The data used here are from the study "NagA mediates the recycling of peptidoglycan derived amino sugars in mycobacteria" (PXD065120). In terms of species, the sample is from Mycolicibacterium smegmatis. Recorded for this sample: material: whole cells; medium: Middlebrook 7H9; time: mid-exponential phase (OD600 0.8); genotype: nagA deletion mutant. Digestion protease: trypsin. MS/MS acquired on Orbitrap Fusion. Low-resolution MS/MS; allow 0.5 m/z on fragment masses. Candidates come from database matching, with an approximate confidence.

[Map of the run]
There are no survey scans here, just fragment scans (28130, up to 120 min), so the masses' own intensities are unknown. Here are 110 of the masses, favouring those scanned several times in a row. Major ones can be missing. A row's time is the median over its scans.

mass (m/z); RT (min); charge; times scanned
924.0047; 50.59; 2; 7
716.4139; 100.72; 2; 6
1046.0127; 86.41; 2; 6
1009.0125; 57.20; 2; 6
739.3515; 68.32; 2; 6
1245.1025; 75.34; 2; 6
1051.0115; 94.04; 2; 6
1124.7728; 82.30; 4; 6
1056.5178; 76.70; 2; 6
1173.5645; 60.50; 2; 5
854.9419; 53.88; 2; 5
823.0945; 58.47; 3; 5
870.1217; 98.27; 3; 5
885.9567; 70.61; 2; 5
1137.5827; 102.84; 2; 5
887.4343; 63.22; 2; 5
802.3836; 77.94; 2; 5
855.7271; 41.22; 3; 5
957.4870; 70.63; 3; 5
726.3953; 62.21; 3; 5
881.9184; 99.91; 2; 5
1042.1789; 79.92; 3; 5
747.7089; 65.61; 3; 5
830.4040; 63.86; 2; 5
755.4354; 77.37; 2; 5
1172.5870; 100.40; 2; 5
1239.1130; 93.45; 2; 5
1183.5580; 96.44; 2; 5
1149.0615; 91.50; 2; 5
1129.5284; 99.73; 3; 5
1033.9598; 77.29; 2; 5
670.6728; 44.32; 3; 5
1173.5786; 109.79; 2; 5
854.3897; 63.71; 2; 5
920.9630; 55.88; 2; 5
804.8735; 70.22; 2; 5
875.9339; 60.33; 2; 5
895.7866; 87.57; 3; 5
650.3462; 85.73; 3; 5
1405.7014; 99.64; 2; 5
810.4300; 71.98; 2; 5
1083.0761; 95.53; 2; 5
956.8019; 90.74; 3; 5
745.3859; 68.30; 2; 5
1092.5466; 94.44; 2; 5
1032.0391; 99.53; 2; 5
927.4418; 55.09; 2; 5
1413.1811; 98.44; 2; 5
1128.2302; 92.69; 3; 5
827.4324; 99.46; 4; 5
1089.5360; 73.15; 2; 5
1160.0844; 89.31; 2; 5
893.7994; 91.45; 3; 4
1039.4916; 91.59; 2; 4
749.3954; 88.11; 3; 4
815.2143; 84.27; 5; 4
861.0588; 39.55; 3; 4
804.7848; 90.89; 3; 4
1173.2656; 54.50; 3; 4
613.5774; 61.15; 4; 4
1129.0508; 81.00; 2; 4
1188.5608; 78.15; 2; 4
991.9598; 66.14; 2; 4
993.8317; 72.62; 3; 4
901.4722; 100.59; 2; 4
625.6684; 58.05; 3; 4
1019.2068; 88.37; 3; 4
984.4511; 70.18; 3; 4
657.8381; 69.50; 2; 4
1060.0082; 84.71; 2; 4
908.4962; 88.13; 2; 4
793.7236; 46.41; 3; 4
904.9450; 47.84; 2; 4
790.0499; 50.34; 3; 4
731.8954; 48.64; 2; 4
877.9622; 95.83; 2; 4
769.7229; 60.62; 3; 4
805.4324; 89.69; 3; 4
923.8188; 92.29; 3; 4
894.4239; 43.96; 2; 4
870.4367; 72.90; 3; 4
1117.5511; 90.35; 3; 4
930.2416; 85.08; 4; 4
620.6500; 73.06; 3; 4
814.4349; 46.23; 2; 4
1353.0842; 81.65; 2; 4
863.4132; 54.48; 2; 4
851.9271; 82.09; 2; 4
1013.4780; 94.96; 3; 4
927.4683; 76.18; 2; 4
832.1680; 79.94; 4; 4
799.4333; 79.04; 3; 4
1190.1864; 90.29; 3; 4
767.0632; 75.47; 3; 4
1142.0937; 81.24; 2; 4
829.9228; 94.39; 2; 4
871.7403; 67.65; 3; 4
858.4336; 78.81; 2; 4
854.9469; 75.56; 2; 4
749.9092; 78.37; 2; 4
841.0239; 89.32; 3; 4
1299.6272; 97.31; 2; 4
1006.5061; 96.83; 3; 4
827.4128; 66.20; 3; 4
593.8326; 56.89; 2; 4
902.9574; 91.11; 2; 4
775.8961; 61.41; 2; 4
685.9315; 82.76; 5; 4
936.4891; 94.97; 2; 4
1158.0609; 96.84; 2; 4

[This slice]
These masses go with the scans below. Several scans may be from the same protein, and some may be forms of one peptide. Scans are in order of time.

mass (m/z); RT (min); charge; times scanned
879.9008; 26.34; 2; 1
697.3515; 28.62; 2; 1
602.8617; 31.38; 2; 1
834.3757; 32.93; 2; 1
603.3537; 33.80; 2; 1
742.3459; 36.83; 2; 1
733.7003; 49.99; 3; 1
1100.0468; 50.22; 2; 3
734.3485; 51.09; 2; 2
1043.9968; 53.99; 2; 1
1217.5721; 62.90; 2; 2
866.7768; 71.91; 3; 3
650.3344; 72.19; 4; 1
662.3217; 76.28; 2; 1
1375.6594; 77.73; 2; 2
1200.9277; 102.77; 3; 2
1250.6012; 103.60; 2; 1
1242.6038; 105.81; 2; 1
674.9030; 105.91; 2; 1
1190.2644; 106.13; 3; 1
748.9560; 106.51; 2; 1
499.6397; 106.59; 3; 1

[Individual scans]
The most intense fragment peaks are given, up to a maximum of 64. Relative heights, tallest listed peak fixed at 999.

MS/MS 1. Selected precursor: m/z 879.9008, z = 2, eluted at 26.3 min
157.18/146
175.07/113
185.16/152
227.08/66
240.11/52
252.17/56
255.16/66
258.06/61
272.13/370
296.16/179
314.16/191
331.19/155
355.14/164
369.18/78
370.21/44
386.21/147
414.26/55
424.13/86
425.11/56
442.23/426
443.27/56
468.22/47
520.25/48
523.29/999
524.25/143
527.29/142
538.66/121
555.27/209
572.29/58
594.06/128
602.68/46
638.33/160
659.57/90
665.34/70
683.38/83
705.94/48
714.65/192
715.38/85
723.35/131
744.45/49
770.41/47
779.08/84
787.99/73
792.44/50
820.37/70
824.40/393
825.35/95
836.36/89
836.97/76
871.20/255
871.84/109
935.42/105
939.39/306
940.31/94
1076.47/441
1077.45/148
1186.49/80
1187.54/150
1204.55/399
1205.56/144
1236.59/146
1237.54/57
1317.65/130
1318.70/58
Likeliest peptide: SPEQIQHDWDHNPR (confidence 0.99)
Protein: Isocitrate lyase (icl, I7G4E1)
Fragment matches: a2+ or y1-H2O+ at 157.18, y1+ at 175.07, b2+ at 185.16, y2-NH3+ at 255.16, y2+ at 272.13, b3-H2O+ at 296.16, b3+ at 314.16, y3-NH3+ at 369.18, y3+ at 386.21, a4+ at 414.26, b4-H2O+ at 424.13, b4+ at 442.23, b4+ M+1 at 443.27, b8++ at 468.22, y4+ at 523.29, y4+ M+1 at 524.25, a5+ at 527.29, y8++ at 538.66, b5+ at 555.27, y5+ at 638.33, y10++ at 659.57, b6-H2O+ at 665.34, b6+ at 683.38, y11++ at 723.35, b12++ at 744.45, y12-H2O++ at 779.08, y12++ at 787.99, a7+ at 792.44, b7+ at 820.37, y6+ at 824.40, y6+ M+1 at 825.35, y13++ at 836.36, prec-H2O++ at 871.20, b8+ at 935.42, y7+ at 939.39, y7+ M+1 at 940.31, y8+ at 1076.47, y8+ M+1 at 1077.45, y9-H2O+ at 1186.49, y9-NH3+ at 1187.54, y9+ at 1204.55, y9+ M+1 at 1205.56, b10+ at 1236.59, b10+ M+1 at 1237.54, y10+ at 1317.65, y10+ M+1 at 1318.70

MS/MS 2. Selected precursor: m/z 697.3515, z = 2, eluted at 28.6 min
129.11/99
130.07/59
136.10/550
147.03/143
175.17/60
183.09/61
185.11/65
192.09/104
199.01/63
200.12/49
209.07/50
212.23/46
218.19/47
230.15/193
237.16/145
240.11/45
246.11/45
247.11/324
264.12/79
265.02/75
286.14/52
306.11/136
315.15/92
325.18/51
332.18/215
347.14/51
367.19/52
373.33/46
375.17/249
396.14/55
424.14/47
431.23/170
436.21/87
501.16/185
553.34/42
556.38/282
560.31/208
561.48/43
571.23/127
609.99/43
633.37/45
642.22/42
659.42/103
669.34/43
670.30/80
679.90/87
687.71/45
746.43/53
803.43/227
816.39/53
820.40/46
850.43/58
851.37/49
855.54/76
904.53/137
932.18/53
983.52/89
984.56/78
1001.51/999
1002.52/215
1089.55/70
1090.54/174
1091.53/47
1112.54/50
Likeliest peptide: YTQPTGSVEVNAK (confidence 0.99)
Protein: CalR5 (MSMEI_4353, I7FQ28)
Fragment matches: y1-H2O+ at 129.11, y1+ at 147.03, y2+ at 218.19, a2+ at 237.16, b2-H2O+ at 247.11, y3-NH3+ at 315.15, y3+ at 332.18, b3-H2O+ at 375.17, y4+ at 431.23, y10++ at 501.16, y11-H2O++ at 556.38, y5+ at 560.31, y5+ M+1 at 561.48, y6+ at 659.42, y7+ at 746.43, y8+ at 803.43, b8-H2O+ at 816.39, y9+ at 904.53, y10-H2O+ at 983.52, y10+ at 1001.51, y10+ M+1 at 1002.52, y11-NH3+ at 1112.54

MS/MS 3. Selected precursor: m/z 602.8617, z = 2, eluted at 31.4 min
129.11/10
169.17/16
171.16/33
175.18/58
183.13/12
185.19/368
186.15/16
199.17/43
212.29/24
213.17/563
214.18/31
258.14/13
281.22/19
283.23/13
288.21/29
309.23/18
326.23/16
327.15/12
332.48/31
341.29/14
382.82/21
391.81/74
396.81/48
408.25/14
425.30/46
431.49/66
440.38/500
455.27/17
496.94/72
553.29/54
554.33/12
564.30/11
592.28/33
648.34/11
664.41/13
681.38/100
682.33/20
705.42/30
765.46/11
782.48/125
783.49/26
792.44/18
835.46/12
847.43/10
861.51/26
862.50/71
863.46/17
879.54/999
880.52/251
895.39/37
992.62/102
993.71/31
Likeliest peptide: VLIPTQQHIR (confidence 0.99)
Protein: Isocitrate lyase (icl, I7G4E1)
Fragment matches: y1+ at 175.18, a2+ at 185.19, b2+ at 213.17, y2+ at 288.21, y6-H2O++ at 382.82, y6++ at 391.81, y3+ at 425.30, y7++ at 440.38, y8++ at 496.94, y4+ at 553.29, y4+ M+1 at 554.33, y5+ at 681.38, y5+ M+1 at 682.33, y6+ at 782.48, y6+ M+1 at 783.49, y7-H2O+ at 861.51, y7-NH3+ at 862.50, y7-NH3+ M+1 at 863.46, y7+ at 879.54, y7+ M+1 at 880.52, y8+ at 992.62, y8+ M+1 at 993.71

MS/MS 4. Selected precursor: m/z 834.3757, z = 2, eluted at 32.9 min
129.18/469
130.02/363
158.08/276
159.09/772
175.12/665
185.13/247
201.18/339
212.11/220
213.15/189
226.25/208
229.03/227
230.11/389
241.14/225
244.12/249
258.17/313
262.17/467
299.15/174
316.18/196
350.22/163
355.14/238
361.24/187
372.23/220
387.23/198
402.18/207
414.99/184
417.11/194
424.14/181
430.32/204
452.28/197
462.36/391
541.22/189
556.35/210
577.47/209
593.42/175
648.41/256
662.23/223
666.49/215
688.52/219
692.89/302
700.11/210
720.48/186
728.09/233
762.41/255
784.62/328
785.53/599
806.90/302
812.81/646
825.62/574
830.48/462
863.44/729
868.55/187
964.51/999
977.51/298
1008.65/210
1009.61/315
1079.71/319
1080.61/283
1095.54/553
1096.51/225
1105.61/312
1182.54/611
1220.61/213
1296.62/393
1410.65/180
Likeliest peptide: WANNSMTTNGETVSR (confidence 0.99)
Protein: CalR5 (MSMEI_4353, I7FQ28)
Fragment matches: y1-NH3+ at 158.08, y1+ at 175.12, a2+ at 230.11, b2-NH3+ at 241.14, y2-H2O+ at 244.12, b2+ at 258.17, y2+ at 262.17, b3-NH3+ at 355.14, y3+ at 361.24, b3+ at 372.23, y4+ at 462.36, b5-NH3+ at 556.35, y6+ at 648.41, y7+ at 762.41, prec-H2O++ at 825.62, y8+ at 863.44, y9+ at 964.51, y10+ at 1095.54, y10+ M+1 at 1096.51, y11+ at 1182.54, y12+ at 1296.62, y13+ at 1410.65

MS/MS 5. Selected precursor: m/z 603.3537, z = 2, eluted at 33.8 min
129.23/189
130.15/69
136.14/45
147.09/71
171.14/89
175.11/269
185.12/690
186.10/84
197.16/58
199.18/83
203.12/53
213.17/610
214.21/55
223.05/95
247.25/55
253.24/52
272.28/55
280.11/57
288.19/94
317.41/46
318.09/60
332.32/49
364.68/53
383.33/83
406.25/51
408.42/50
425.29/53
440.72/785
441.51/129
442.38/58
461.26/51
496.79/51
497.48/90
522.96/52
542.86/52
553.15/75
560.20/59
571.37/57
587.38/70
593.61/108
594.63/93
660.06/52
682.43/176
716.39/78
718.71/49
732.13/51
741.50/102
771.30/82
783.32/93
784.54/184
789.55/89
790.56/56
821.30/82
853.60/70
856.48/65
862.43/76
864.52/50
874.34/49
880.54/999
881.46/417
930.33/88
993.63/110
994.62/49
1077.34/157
Compared with scan 3, this peptide measures about 0.98 Da heavier. Recurring here: that scan's b2+, y1+, y2+, y3+, y4+ and y7++.
Likeliest peptide: VLIPTQ[Deamidated]QHIR (confidence 0.85); VLIPTQQ[Deamidated]HIR (confidence 0.15)
Protein: Isocitrate lyase (icl, I7G4E1)
Fragment matches, assuming the first: y1+ at 175.11, a2+ at 185.12, b2+ at 213.17, y2+ at 288.19, y6-H2O++ at 383.33, y3+ at 425.29, y7++ at 440.72, y8++ at 497.48, y4+ at 553.15, y5+ at 682.43, y6+ at 783.32, y7-H2O+ at 862.43, y7+ at 880.54, y7+ M+1 at 881.46, y8+ at 993.63, y8+ M+1 at 994.62

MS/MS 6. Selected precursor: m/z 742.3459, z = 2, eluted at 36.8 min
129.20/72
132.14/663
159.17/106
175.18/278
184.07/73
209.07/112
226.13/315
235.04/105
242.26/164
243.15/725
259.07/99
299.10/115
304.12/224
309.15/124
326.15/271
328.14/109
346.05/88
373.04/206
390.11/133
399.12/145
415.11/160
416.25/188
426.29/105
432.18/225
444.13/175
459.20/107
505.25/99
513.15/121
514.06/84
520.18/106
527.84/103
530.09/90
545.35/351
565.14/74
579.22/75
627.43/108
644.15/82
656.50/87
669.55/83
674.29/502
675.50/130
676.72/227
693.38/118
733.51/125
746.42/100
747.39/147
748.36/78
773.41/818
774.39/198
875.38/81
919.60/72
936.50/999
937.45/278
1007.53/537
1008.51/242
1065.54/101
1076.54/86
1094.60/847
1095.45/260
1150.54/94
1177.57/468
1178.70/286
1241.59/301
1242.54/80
Likeliest peptide: NQM[Oxidation]SAYVELQER (confidence 0.99)
Protein: Isocitrate lyase (icl, I7G4E1)
Fragment matches: y1+ at 175.18, b2-NH3+ at 226.13, b2+ at 243.15, y2+ at 304.12, b3-NH3+ at 373.04, b3+ at 390.11, y3+ at 432.18, b4-H2O+ at 459.20, a5+ at 520.18, y4+ at 545.35, y5+ at 674.29, prec-H2O++ at 733.51, y6+ at 773.41, y6+ M+1 at 774.39, y7-NH3+ at 919.60, y7+ at 936.50, y7+ M+1 at 937.45, y8+ at 1007.53, y8+ M+1 at 1008.51, y9-H2O+ at 1076.54, y9+ at 1094.60, y9+ M+1 at 1095.45, y10+ at 1241.59, y10+ M+1 at 1242.54

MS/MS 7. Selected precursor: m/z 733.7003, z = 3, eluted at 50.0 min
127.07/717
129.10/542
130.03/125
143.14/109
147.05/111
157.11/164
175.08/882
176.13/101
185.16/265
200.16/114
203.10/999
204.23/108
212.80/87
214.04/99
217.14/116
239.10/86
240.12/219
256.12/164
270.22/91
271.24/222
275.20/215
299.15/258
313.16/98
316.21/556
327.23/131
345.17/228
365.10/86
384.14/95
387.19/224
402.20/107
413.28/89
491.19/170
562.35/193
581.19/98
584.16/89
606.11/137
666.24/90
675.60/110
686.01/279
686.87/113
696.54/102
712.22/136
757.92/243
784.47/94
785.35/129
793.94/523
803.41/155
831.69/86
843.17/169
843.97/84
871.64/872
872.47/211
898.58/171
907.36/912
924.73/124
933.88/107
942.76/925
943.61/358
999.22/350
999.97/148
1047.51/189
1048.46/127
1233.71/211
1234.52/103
Likeliest peptide: AMIAAGVAGSHWEDQLASEKK (confidence 0.99)
Protein: Isocitrate lyase (icl, I7G4E1)
Fragment matches: y1-H2O+ at 129.10, y1+ at 147.05, a2+ at 175.08, b2+ at 203.10, y2+ at 275.20, b3+ at 316.21, b4+ at 387.19, y7++ at 402.20, y4+ at 491.19, y5+ at 562.35, y11++ at 686.01, y13++ at 757.92, y7+ at 803.41, y15++ at 843.17, y16++ at 871.64, b18++ at 898.58, y17++ at 907.36, y18++ at 942.76, y19++ at 999.22, y9+ at 1047.51, y9+ M+1 at 1048.46, y10+ at 1233.71, y10+ M+1 at 1234.52

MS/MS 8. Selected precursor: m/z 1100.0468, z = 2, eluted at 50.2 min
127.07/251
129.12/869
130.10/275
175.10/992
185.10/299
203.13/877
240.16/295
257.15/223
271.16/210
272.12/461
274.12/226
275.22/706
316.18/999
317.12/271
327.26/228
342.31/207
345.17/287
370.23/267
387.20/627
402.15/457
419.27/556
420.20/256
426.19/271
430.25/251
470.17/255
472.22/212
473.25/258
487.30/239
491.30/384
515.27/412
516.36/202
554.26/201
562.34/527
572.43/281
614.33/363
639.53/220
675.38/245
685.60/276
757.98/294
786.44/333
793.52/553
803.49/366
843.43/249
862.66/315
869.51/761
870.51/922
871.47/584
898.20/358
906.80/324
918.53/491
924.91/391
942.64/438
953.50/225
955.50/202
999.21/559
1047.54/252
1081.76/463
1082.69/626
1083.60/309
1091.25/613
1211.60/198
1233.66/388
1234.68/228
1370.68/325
The same neutral mass as scan 7, in a different charge state and at about the same time. Recurring here: scan 7's y4+, y5+, y7+, y9+, y10+, y13++, y18++ and y19++.
Likeliest peptide: AMIAAGVAGSHWEDQLASEKK (confidence 0.99)
Protein: Isocitrate lyase (icl, I7G4E1)
Fragment matches: y1-H2O+ at 129.12, a2+ at 175.10, b2-H2O+ at 185.10, b2+ at 203.13, y2-H2O+ at 257.15, y2+ at 275.22, b3+ at 316.18, b4-NH3+ at 370.23, b4+ at 387.20, a5+ at 430.25, y4-H2O+ at 473.25, a6+ at 487.30, y4+ at 491.30, b6+ at 515.27, y5+ at 562.34, b7+ at 614.33, y6+ at 675.38, y13++ at 757.98, y14++ at 793.52, y7+ at 803.49, y8+ at 918.53, y18++ at 942.64, y19++ at 999.21, y9+ at 1047.54, prec-H2O++ at 1091.25, y10+ at 1233.66, y10+ M+1 at 1234.68, y11+ at 1370.68

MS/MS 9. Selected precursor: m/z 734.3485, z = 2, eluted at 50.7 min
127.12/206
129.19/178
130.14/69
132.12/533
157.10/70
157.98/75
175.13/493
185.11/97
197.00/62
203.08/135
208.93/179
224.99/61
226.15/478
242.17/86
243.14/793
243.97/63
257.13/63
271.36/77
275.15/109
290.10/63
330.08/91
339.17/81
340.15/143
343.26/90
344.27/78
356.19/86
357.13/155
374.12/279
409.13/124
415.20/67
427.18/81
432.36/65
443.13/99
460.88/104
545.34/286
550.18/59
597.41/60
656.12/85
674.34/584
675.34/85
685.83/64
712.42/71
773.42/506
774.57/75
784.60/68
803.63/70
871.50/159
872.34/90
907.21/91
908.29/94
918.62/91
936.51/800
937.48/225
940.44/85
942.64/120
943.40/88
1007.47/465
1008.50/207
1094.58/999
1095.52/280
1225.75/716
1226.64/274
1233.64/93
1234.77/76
Compared with scan 6, this peptide measures about 15.99 Da lighter. The peaks in common include scan 6's y1+, y3+, y4+, y5+, y6+, y7+, y8+ and y9+. Shifted by that mass: scan 6's b3+ to 374.12, y10+ to 1225.75.
Likeliest peptide: NQMSAYVELQER (confidence 0.99)
Protein: Isocitrate lyase (icl, I7G4E1)
Fragment matches: y1-H2O+ at 157.10, y1+ at 175.13, b2-H2O+ at 224.99, b2-NH3+ at 226.15, b2+ at 243.14, b3-H2O+ at 356.19, b3-NH3+ at 357.13, b3+ at 374.12, y3-NH3+ at 415.20, y3+ at 432.36, b4-H2O+ at 443.13, y4+ at 545.34, y5+ at 674.34, y5+ M+1 at 675.34, y6+ at 773.42, y6+ M+1 at 774.57, y7+ at 936.51, y7+ M+1 at 937.48, y8+ at 1007.47, y8+ M+1 at 1008.50, y9+ at 1094.58, y9+ M+1 at 1095.52, y10+ at 1225.75, y10+ M+1 at 1226.64

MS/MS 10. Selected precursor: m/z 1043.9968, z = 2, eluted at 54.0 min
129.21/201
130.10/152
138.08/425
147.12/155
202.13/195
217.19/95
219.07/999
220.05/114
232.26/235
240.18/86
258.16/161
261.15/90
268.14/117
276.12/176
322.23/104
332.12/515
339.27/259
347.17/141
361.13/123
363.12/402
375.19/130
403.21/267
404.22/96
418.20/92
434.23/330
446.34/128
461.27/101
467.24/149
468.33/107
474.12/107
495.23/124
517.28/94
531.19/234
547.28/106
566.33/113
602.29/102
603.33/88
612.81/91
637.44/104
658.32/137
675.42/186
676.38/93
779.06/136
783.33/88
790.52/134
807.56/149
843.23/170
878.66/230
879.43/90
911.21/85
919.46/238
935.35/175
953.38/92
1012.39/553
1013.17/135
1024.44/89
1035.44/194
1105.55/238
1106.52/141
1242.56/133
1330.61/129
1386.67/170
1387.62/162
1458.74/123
Likeliest peptide: AM[Oxidation]IAAGVAGSHWEDQLASEK (confidence 0.99)
Protein: Isocitrate lyase (icl, I7G4E1)
Fragment matches: y1+ at 147.12, b2+ at 219.07, y2-H2O+ at 258.16, y2+ at 276.12, b3+ at 332.12, y3+ at 363.12, a4+ at 375.19, b4+ at 403.21, b4+ M+1 at 404.22, y4+ at 434.23, a5+ at 446.34, b5+ at 474.12, b6+ at 531.19, y5+ at 547.28, a7+ at 602.29, y6-NH3+ at 658.32, y6+ at 675.42, y6+ M+1 at 676.38, y14++ at 779.06, y7+ at 790.52, y15++ at 807.56, y17++ at 878.66, y8+ at 919.46, y9+ at 1105.55, y9+ M+1 at 1106.52, y10+ at 1242.56, y12+ at 1386.67, y12+ M+1 at 1387.62

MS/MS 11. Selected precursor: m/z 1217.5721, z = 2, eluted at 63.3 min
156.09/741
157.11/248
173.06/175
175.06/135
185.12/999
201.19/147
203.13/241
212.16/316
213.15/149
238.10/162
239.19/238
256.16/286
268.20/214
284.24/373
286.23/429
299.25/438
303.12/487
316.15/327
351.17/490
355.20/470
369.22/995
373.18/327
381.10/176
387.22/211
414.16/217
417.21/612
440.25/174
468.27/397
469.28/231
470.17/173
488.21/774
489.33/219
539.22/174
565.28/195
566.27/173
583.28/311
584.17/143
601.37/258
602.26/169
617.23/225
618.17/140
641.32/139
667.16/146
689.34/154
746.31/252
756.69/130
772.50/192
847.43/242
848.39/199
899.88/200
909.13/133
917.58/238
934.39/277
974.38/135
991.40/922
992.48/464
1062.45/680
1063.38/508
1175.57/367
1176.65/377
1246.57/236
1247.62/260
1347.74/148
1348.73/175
Likeliest peptide: IATTVDPNSSTTALAGSTEEGQFH (confidence 0.99)
Protein: Isocitrate lyase (icl, I7G4E1)
Fragment matches: y1+ at 156.09, b2+ at 185.12, b3-H2O+ at 268.20, b3+ at 286.23, y2+ at 303.12, b4-H2O+ at 369.22, b4+ at 387.22, y3-NH3+ at 414.16, b5-H2O+ at 468.27, y4+ at 488.21, y4+ M+1 at 489.33, b6-H2O+ at 583.28, b6-H2O+ M+1 at 584.17, b6+ at 601.37, y5+ at 617.23, y6+ at 746.31, y7+ at 847.43, y18++ at 917.58, y8+ at 934.39, y9-NH3+ at 974.38, y9+ at 991.40, y9+ M+1 at 992.48, y10+ at 1062.45, y10+ M+1 at 1063.38, y11+ at 1175.57, y12+ at 1246.57, y13+ at 1347.74

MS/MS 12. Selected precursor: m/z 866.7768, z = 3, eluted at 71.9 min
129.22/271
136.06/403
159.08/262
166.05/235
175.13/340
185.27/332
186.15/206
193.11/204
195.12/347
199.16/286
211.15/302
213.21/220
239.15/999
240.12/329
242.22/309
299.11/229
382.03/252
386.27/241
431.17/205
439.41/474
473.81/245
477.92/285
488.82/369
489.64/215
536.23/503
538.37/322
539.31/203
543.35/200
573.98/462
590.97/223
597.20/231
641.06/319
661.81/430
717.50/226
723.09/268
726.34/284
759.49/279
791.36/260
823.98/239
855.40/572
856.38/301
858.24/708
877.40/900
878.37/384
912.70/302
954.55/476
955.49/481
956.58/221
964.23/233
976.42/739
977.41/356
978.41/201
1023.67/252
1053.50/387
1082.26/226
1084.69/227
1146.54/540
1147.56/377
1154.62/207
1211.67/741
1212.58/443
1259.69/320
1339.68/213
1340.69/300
Likeliest peptide: RDYTPEDVVALQGTVVEEHTLAR (confidence 0.99)
Protein: Isocitrate lyase (icl, I7G4E1)
Fragment matches: imm(Y) at 136.06, y1+ at 175.13, y5++ at 299.11, b7++ at 439.41, y8++ at 477.92, b8++ at 488.82, b4+ at 536.23, b9++ at 538.37, b10++ at 573.98, b13++ at 723.09, y6+ at 726.34, y7+ at 855.40, y7+ M+1 at 856.38, b7+ at 877.40, b7+ M+1 at 878.37, y8+ at 954.55, b8+ at 976.42, b8+ M+1 at 977.41, y9+ at 1053.50, b10+ at 1146.54, b10+ M+1 at 1147.56, y10+ at 1154.62, y11+ at 1211.67, b11+ at 1259.69, y12+ at 1339.68

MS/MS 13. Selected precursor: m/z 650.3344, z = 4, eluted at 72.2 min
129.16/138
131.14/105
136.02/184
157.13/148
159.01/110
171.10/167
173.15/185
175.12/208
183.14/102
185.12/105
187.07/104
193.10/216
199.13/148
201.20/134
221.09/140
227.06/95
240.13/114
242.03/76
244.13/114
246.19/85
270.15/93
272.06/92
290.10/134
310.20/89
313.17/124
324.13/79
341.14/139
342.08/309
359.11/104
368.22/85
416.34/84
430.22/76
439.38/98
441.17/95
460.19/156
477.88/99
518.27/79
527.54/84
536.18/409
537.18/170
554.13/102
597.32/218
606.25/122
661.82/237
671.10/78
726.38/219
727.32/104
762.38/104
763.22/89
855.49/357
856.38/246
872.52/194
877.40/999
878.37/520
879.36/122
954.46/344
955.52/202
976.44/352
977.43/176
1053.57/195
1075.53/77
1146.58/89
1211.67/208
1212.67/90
The same neutral mass as scan 12, at another charge and at about the same time. Recurring here: that scan's b10+, y1+, y6+, y7+, y8+, y8++, y9+ and y11+.
Likeliest peptide: RDYTPEDVVALQGTVVEEHTLAR (confidence 0.99)
Protein: Isocitrate lyase (icl, I7G4E1)
Fragment matches: a1+ at 129.16, imm(Y) at 136.02, y1-H2O+ at 157.13, y1+ at 175.12, a2+ at 244.13, y2+ at 246.19, b2+ at 272.06, y3+ at 359.11, b7-H2O++ at 430.22, b7++ at 439.38, y4+ at 460.19, y8++ at 477.88, b4-H2O+ at 518.27, y9++ at 527.54, b4+ at 536.18, b4+ M+1 at 537.18, y5+ at 597.32, y11++ at 606.25, y6+ at 726.38, y6+ M+1 at 727.32, b6+ or y14++ at 762.38, y7+ at 855.49, y7+ M+1 at 856.38, b16++ at 872.52, b7+ at 877.40, b7+ M+1 at 878.37, y8+ at 954.46, y8+ M+1 at 955.52, b8+ at 976.44, b8+ M+1 at 977.43, y9+ at 1053.57, b9+ at 1075.53, b10+ at 1146.58, y11+ at 1211.67

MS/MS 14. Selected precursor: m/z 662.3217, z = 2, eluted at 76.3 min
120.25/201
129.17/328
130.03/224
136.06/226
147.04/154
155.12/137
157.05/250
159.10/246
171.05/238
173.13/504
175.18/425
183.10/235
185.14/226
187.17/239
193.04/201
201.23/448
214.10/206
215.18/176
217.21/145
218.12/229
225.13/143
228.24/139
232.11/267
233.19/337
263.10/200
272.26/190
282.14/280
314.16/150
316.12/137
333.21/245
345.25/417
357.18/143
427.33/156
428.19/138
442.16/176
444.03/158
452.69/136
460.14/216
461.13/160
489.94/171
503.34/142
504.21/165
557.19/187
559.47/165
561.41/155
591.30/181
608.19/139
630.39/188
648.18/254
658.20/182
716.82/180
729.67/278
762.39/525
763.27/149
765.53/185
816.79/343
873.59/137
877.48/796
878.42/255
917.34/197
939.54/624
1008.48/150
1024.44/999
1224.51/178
Likeliest peptide: VSIFDNGMDIGR (confidence 0.99)
Protein: CalR5 (MSMEI_4353, I7FQ28)
Fragment matches: imm(F) at 120.25, y1-H2O+ at 157.05, a2+ at 159.10, y1+ at 175.18, b2+ at 187.17, y2-H2O+ at 214.10, y2+ at 232.11, a3+ at 272.26, b3-H2O+ at 282.14, y3+ at 345.25, y4+ at 460.14, y5+ at 591.30, y7+ at 762.39, y7+ M+1 at 763.27, y8+ at 877.48, y8+ M+1 at 878.42, y9+ at 1024.44, y11+ at 1224.51

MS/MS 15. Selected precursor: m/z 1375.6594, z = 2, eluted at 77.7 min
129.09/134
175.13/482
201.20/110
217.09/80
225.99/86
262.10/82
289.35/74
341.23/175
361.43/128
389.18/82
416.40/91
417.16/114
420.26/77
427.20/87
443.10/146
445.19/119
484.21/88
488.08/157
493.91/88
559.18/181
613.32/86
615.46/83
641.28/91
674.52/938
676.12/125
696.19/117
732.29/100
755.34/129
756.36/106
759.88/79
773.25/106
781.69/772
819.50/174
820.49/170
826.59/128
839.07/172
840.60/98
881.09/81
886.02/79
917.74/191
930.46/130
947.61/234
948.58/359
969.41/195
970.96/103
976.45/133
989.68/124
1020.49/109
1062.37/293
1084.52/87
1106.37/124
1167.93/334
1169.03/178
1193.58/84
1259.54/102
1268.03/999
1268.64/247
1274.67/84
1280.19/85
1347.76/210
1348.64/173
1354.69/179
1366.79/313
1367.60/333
Likeliest peptide: TDAEAATLITSDVDERDQPFITGER (confidence 0.99)
Protein: Isocitrate lyase (icl, I7G4E1)
Fragment matches: y1+ at 175.13, b2+ at 217.09, y3+ at 361.43, a4+ at 389.18, b4+ at 417.16, y4-NH3+ at 445.19, b5+ at 488.08, b6+ at 559.18, b8-H2O+ at 755.34, b8+ at 773.25, y13++ at 781.69, y7+ at 819.50, y14++ at 839.07, y8-NH3+ at 930.46, y8+ at 947.61, b10-H2O+ at 969.41, y17++ at 989.68, y9+ at 1062.37, y21++ at 1167.93, y23++ at 1268.03, y11+ at 1347.76, y11+ M+1 at 1348.64, prec-H2O++ at 1366.79, prec-NH3++ at 1367.60

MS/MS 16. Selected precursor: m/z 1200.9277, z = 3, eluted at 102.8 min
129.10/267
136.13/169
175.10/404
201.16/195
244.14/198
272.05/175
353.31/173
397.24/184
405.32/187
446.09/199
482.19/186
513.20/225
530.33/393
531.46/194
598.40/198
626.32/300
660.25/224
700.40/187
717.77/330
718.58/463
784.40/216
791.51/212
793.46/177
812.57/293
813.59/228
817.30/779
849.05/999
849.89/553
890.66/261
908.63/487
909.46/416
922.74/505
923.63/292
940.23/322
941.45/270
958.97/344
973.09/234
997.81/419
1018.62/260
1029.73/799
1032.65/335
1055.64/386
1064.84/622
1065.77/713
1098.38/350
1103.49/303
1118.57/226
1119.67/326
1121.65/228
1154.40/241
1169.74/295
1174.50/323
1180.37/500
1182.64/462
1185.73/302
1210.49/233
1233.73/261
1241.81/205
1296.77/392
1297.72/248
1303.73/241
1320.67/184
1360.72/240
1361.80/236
Likeliest peptide: RGAEVLWEQLHDM[Oxidation]DFVNALGALTGNM[Oxidation]AVQQVR (confidence 0.99)
Protein: Isocitrate lyase (icl, I7G4E1)
Fragment matches: a1+ at 129.10, y1+ at 175.10, b4-NH3+ at 397.24, b5+ at 513.20, y4+ at 530.33, a6+ at 598.40, b6+ at 626.32, b11++ at 660.25, y6+ at 700.40, b12++ at 717.77, a7+ or b21-H2O+++ at 784.40, b13++ at 791.51, b7+ at 812.57, b14++ at 849.05, b15++ at 922.74, y9+ at 1018.62, b18-H2O++ at 1055.64, b18++ at 1064.84, y10+ at 1119.67, b10+ at 1182.64, y22++ at 1210.49, b22++ at 1241.81, y12+ at 1303.73, b24++ at 1320.67, y13+ at 1360.72, y13+ M+1 at 1361.80

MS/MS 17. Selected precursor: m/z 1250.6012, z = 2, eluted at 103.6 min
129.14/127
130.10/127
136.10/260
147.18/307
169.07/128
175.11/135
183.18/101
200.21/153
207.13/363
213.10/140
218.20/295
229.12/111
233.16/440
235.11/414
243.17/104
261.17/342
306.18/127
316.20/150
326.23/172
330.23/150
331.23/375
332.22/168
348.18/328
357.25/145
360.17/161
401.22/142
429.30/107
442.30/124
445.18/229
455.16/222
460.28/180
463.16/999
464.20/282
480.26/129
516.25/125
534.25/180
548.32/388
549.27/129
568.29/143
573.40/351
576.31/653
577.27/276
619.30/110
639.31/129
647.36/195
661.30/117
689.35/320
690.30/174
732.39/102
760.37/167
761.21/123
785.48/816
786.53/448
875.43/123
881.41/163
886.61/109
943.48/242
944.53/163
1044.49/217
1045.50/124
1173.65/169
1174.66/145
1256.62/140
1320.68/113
Likeliest peptide: AYAPYSDLIWM[Oxidation]ETGTPDLELAK (confidence 0.99)
Protein: Isocitrate lyase (icl, I7G4E1)
Fragment matches: y1-H2O+ at 129.14, imm(Y) at 136.10, y1+ at 147.18, y2-H2O+ at 200.21, a2+ at 207.13, y2+ at 218.20, b2+ at 235.11, b3+ at 306.18, y3+ at 331.23, y4-H2O+ at 442.30, y4+ at 460.28, b5-H2O+ at 548.32, b5-H2O+ M+1 at 549.27, y5+ at 573.40, y7+ at 785.48, y7+ M+1 at 786.53, b8+ at 881.41, y8+ at 886.61, y9+ at 943.48, y9+ M+1 at 944.53, y10+ at 1044.49, y10+ M+1 at 1045.50, y11+ at 1173.65, y11+ M+1 at 1174.66, y12+ at 1320.68

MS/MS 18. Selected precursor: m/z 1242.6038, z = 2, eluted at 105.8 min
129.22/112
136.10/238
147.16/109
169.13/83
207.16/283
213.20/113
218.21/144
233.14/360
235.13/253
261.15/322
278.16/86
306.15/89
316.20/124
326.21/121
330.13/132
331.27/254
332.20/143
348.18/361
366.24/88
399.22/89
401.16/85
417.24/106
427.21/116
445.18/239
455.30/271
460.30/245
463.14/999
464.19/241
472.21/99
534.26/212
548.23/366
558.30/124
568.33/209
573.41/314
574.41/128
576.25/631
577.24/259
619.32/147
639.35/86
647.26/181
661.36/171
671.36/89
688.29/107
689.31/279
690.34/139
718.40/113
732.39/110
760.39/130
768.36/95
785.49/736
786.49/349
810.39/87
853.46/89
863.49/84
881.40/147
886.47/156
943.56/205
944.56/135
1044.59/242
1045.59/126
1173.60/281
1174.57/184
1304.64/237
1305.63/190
Relative to scan 17, the neutral mass is about 15.99 Da lighter. Shared peaks include that scan's y3+, y4+, y5+, y7+, y8+, y9+, y10+ and y11+. Shifted by that mass: scan 17's y12+ to 1304.64.
Likeliest peptide: AYAPYSDLIWMETGTPDLELAK (confidence 0.99)
Protein: Isocitrate lyase (icl, I7G4E1)
Fragment matches: y1-H2O+ at 129.22, imm(Y) at 136.10, y1+ at 147.16, a2+ at 207.16, y2+ at 218.21, b2+ at 235.13, a3+ at 278.16, b3+ at 306.15, y3+ at 331.27, y4+ at 460.30, b5-H2O+ at 548.23, y5+ at 573.41, y5+ M+1 at 574.41, y6-NH3+ at 671.36, y6+ at 688.29, b7+ at 768.36, y7+ at 785.49, y7+ M+1 at 786.49, a8+ at 853.46, b8-H2O+ at 863.49, b8+ at 881.40, y8+ at 886.47, y9+ at 943.56, y9+ M+1 at 944.56, y10+ at 1044.59, y10+ M+1 at 1045.59, y11+ at 1173.60, y11+ M+1 at 1174.57, y12+ at 1304.64, y12+ M+1 at 1305.63

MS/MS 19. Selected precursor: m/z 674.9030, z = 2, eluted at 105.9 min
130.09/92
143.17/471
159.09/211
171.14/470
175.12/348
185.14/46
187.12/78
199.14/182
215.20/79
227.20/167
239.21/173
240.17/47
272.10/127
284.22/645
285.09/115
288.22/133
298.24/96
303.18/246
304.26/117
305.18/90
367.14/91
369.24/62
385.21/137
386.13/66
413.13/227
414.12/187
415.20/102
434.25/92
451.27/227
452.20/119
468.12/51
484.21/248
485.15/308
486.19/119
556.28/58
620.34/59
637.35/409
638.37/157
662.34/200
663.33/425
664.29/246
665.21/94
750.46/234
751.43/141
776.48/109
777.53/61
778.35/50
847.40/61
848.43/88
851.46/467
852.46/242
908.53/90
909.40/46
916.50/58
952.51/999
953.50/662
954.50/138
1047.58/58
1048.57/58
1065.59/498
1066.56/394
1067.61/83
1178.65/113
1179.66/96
Likeliest peptide: GLLLTTLWYIR (confidence 0.99)
Protein: CalR5 (MSMEI_4353, I7FQ28)
Fragment matches: a2+ at 143.17, imm(W) at 159.09, b2+ at 171.14, y1+ at 175.12, b3+ at 284.22, y2+ at 288.22, a4+ at 369.24, y3-NH3+ at 434.25, y3+ at 451.27, y4-NH3+ at 620.34, y4+ at 637.35, y4+ M+1 at 638.37, y5+ at 750.46, y5+ M+1 at 751.43, y6+ at 851.46, y6+ M+1 at 852.46, y7+ at 952.51, y7+ M+1 at 953.50, y8-H2O+ at 1047.58, y8+ at 1065.59, y8+ M+1 at 1066.56, y9+ at 1178.65, y9+ M+1 at 1179.66

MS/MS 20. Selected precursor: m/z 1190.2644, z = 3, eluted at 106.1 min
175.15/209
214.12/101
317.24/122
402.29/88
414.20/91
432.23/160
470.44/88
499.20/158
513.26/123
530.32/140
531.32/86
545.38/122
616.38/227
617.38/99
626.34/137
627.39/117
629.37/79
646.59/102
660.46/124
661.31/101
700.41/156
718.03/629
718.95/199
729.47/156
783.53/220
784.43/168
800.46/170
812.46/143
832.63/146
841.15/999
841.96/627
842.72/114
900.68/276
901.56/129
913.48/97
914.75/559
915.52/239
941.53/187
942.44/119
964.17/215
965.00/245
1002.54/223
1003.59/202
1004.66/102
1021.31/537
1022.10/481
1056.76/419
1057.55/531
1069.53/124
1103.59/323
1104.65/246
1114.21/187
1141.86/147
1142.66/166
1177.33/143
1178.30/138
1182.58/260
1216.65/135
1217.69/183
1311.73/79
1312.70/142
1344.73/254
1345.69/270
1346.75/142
Relative to scan 16, the neutral mass is about 31.99 Da lighter. Shared peaks include scan 16's b6+, b7+, b10+, b11++, b12++, y1+, y4+ and y6+.
Likeliest peptide: RGAEVLWEQLHDMDFVNALGALTGNMAVQQVR (confidence 0.99)
Protein: Isocitrate lyase (icl, I7G4E1)
Fragment matches: y1+ at 175.15, b2+ at 214.12, y3+ at 402.29, b4+ at 414.20, b5+ at 513.26, y4+ at 530.32, b6+ at 626.34, y5+ at 629.37, b11++ at 660.46, y6+ at 700.41, b12++ at 718.03, y14++ at 729.47, b13++ at 783.53, b7+ at 812.46, b14++ at 841.15, a8+ or b25+++ at 913.48, b15++ at 914.75, b8+ at 941.53, b8+ M+1 at 942.44, b16++ at 964.17, y9+ at 1002.54, b17++ at 1021.31, b18++ at 1056.76, b9+ at 1069.53, y10+ at 1103.59, y10+ M+1 at 1104.65, b20++ at 1141.86, b21++ at 1177.33, b10+ at 1182.58, y11+ at 1216.65, b24++ at 1312.70, y13+ at 1344.73, y13+ M+1 at 1345.69

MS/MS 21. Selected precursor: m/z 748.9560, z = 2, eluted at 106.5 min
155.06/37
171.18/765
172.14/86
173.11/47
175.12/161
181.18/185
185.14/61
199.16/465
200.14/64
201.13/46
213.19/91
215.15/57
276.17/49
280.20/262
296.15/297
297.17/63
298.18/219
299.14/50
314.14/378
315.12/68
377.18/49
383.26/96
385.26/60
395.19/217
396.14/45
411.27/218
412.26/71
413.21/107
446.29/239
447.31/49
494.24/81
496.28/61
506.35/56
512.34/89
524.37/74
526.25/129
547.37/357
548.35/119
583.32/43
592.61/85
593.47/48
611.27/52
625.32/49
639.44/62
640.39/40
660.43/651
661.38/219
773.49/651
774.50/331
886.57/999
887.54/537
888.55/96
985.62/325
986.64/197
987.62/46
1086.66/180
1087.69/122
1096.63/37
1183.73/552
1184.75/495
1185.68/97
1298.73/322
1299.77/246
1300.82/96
Likeliest peptide: VVDPTVLLLTGLTR (confidence 0.99)
Protein: CalR5 (MSMEI_4353, I7FQ28)
Fragment matches: a2+ at 171.18, y1+ at 175.12, b2-H2O+ at 181.18, b2+ at 199.16, y2+ at 276.17, b3-H2O+ at 296.15, b3+ at 314.14, a4+ at 383.26, b4+ at 411.27, b4+ M+1 at 412.26, y4+ at 446.29, y4+ M+1 at 447.31, b5-H2O+ at 494.24, b5+ at 512.34, y5+ at 547.37, y5+ M+1 at 548.35, a6+ at 583.32, y11++ at 592.61, b6+ at 611.27, y6+ at 660.43, y6+ M+1 at 661.38, y7+ at 773.49, y7+ M+1 at 774.50, y8+ at 886.57, y8+ M+1 at 887.54, y9+ at 985.62, y9+ M+1 at 986.64, y10+ at 1086.66, y10+ M+1 at 1087.69, y11+ at 1183.73, y11+ M+1 at 1184.75, y12+ at 1298.73, y12+ M+1 at 1299.77

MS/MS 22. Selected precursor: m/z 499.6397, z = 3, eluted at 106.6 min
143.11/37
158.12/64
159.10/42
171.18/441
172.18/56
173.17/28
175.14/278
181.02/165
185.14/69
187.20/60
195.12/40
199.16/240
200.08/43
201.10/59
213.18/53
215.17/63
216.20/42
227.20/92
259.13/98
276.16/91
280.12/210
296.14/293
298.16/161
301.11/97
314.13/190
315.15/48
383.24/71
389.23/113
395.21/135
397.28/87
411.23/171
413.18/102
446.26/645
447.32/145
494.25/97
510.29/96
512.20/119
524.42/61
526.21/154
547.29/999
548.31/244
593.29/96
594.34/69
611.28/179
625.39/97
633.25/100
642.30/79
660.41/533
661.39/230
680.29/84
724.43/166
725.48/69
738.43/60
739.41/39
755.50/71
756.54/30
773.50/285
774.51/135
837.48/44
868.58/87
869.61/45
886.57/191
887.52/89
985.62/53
The same neutral mass as scan 21, at another charge and at about the same time. The peaks in common include that scan's y1+, y2+, y4+, y5+, y6+, y7+, y8+ and y9+.
Likeliest peptide: VVDPTVLLLTGLTR (confidence 0.99)
Protein: CalR5 (MSMEI_4353, I7FQ28)
Fragment matches: y1-NH3+ at 158.12, a2+ at 171.18, y1+ at 175.14, y3++ at 195.12, b2+ at 199.16, y2-NH3+ at 259.13, y2+ at 276.16, b3-H2O+ at 296.14, b3+ at 314.13, a4+ at 383.24, y3+ at 389.23, b4+ at 411.23, y4+ at 446.26, y4+ M+1 at 447.32, b5-H2O+ at 494.25, b5+ at 512.20, b10++ at 526.21, y5+ at 547.29, y5+ M+1 at 548.31, b6-H2O+ at 593.29, b6+ or b12++ at 611.28, y6-H2O+ at 642.30, y6+ at 660.41, y6+ M+1 at 661.39, b7+ at 724.43, b7+ M+1 at 725.48, y7-H2O+ at 755.50, y7-H2O+ M+1 at 756.54, y7+ at 773.50, y7+ M+1 at 774.51, b8+ at 837.48, y8-H2O+ at 868.58, y8-H2O+ M+1 at 869.61, y8+ at 886.57, y8+ M+1 at 887.52, y9+ at 985.62

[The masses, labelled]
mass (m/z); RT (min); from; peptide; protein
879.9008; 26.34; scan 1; SPEQIQHDWDHNPR; icl
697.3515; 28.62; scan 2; YTQPTGSVEVNAK; CalR5 (I7FQ28)
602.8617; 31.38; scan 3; VLIPTQQHIR; icl
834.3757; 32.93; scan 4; WANNSMTTNGETVSR; CalR5 (I7FQ28)
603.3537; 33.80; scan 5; VLIPTQ[Deamidated]QHIR (site uncertain); icl
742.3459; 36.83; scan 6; NQM[Oxidation]SAYVELQER; icl
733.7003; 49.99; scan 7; AMIAAGVAGSHWEDQLASEKK; icl
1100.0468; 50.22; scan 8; AMIAAGVAGSHWEDQLASEKK; icl
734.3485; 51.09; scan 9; NQMSAYVELQER; icl
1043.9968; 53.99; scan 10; AM[Oxidation]IAAGVAGSHWEDQLASEK; icl
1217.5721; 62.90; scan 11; IATTVDPNSSTTALAGSTEEGQFH; icl
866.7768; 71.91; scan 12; RDYTPEDVVALQGTVVEEHTLAR; icl
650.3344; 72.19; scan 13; RDYTPEDVVALQGTVVEEHTLAR; icl
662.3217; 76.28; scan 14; VSIFDNGMDIGR; CalR5 (I7FQ28)
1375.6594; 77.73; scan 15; TDAEAATLITSDVDERDQPFITGER; icl
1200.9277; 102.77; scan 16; RGAEVLWEQLHDM[Oxidation]DFVNALGALTGNM[Oxidation]AVQQVR; icl
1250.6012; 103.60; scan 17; AYAPYSDLIWM[Oxidation]ETGTPDLELAK; icl
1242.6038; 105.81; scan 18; AYAPYSDLIWMETGTPDLELAK; icl
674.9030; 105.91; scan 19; GLLLTTLWYIR; CalR5 (I7FQ28)
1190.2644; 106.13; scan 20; RGAEVLWEQLHDMDFVNALGALTGNMAVQQVR; icl
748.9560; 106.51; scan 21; VVDPTVLLLTGLTR; CalR5 (I7FQ28)
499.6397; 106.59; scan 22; VVDPTVLLLTGLTR; CalR5 (I7FQ28)

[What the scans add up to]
- Scans 1, 3, 5, 6, 7, 8, 9, 10, 11, 12, 13, 15, 16, 17, 18 and 20: 10 peptides of Isocitrate lyase (icl, I7G4E1). These scans cover residues 9-22, 28-82, 170-190, 198-207, 229-253, 274-295, 368-379 and 405-428 of its 428 residues.
- Scans 2, 4, 14, 19, 21 and 22: 5 peptides of CalR5 (MSMEI_4353, I7FQ28). These scans cover residues 35-49, 163-175, 295-306 and 358-382 of its 453 residues.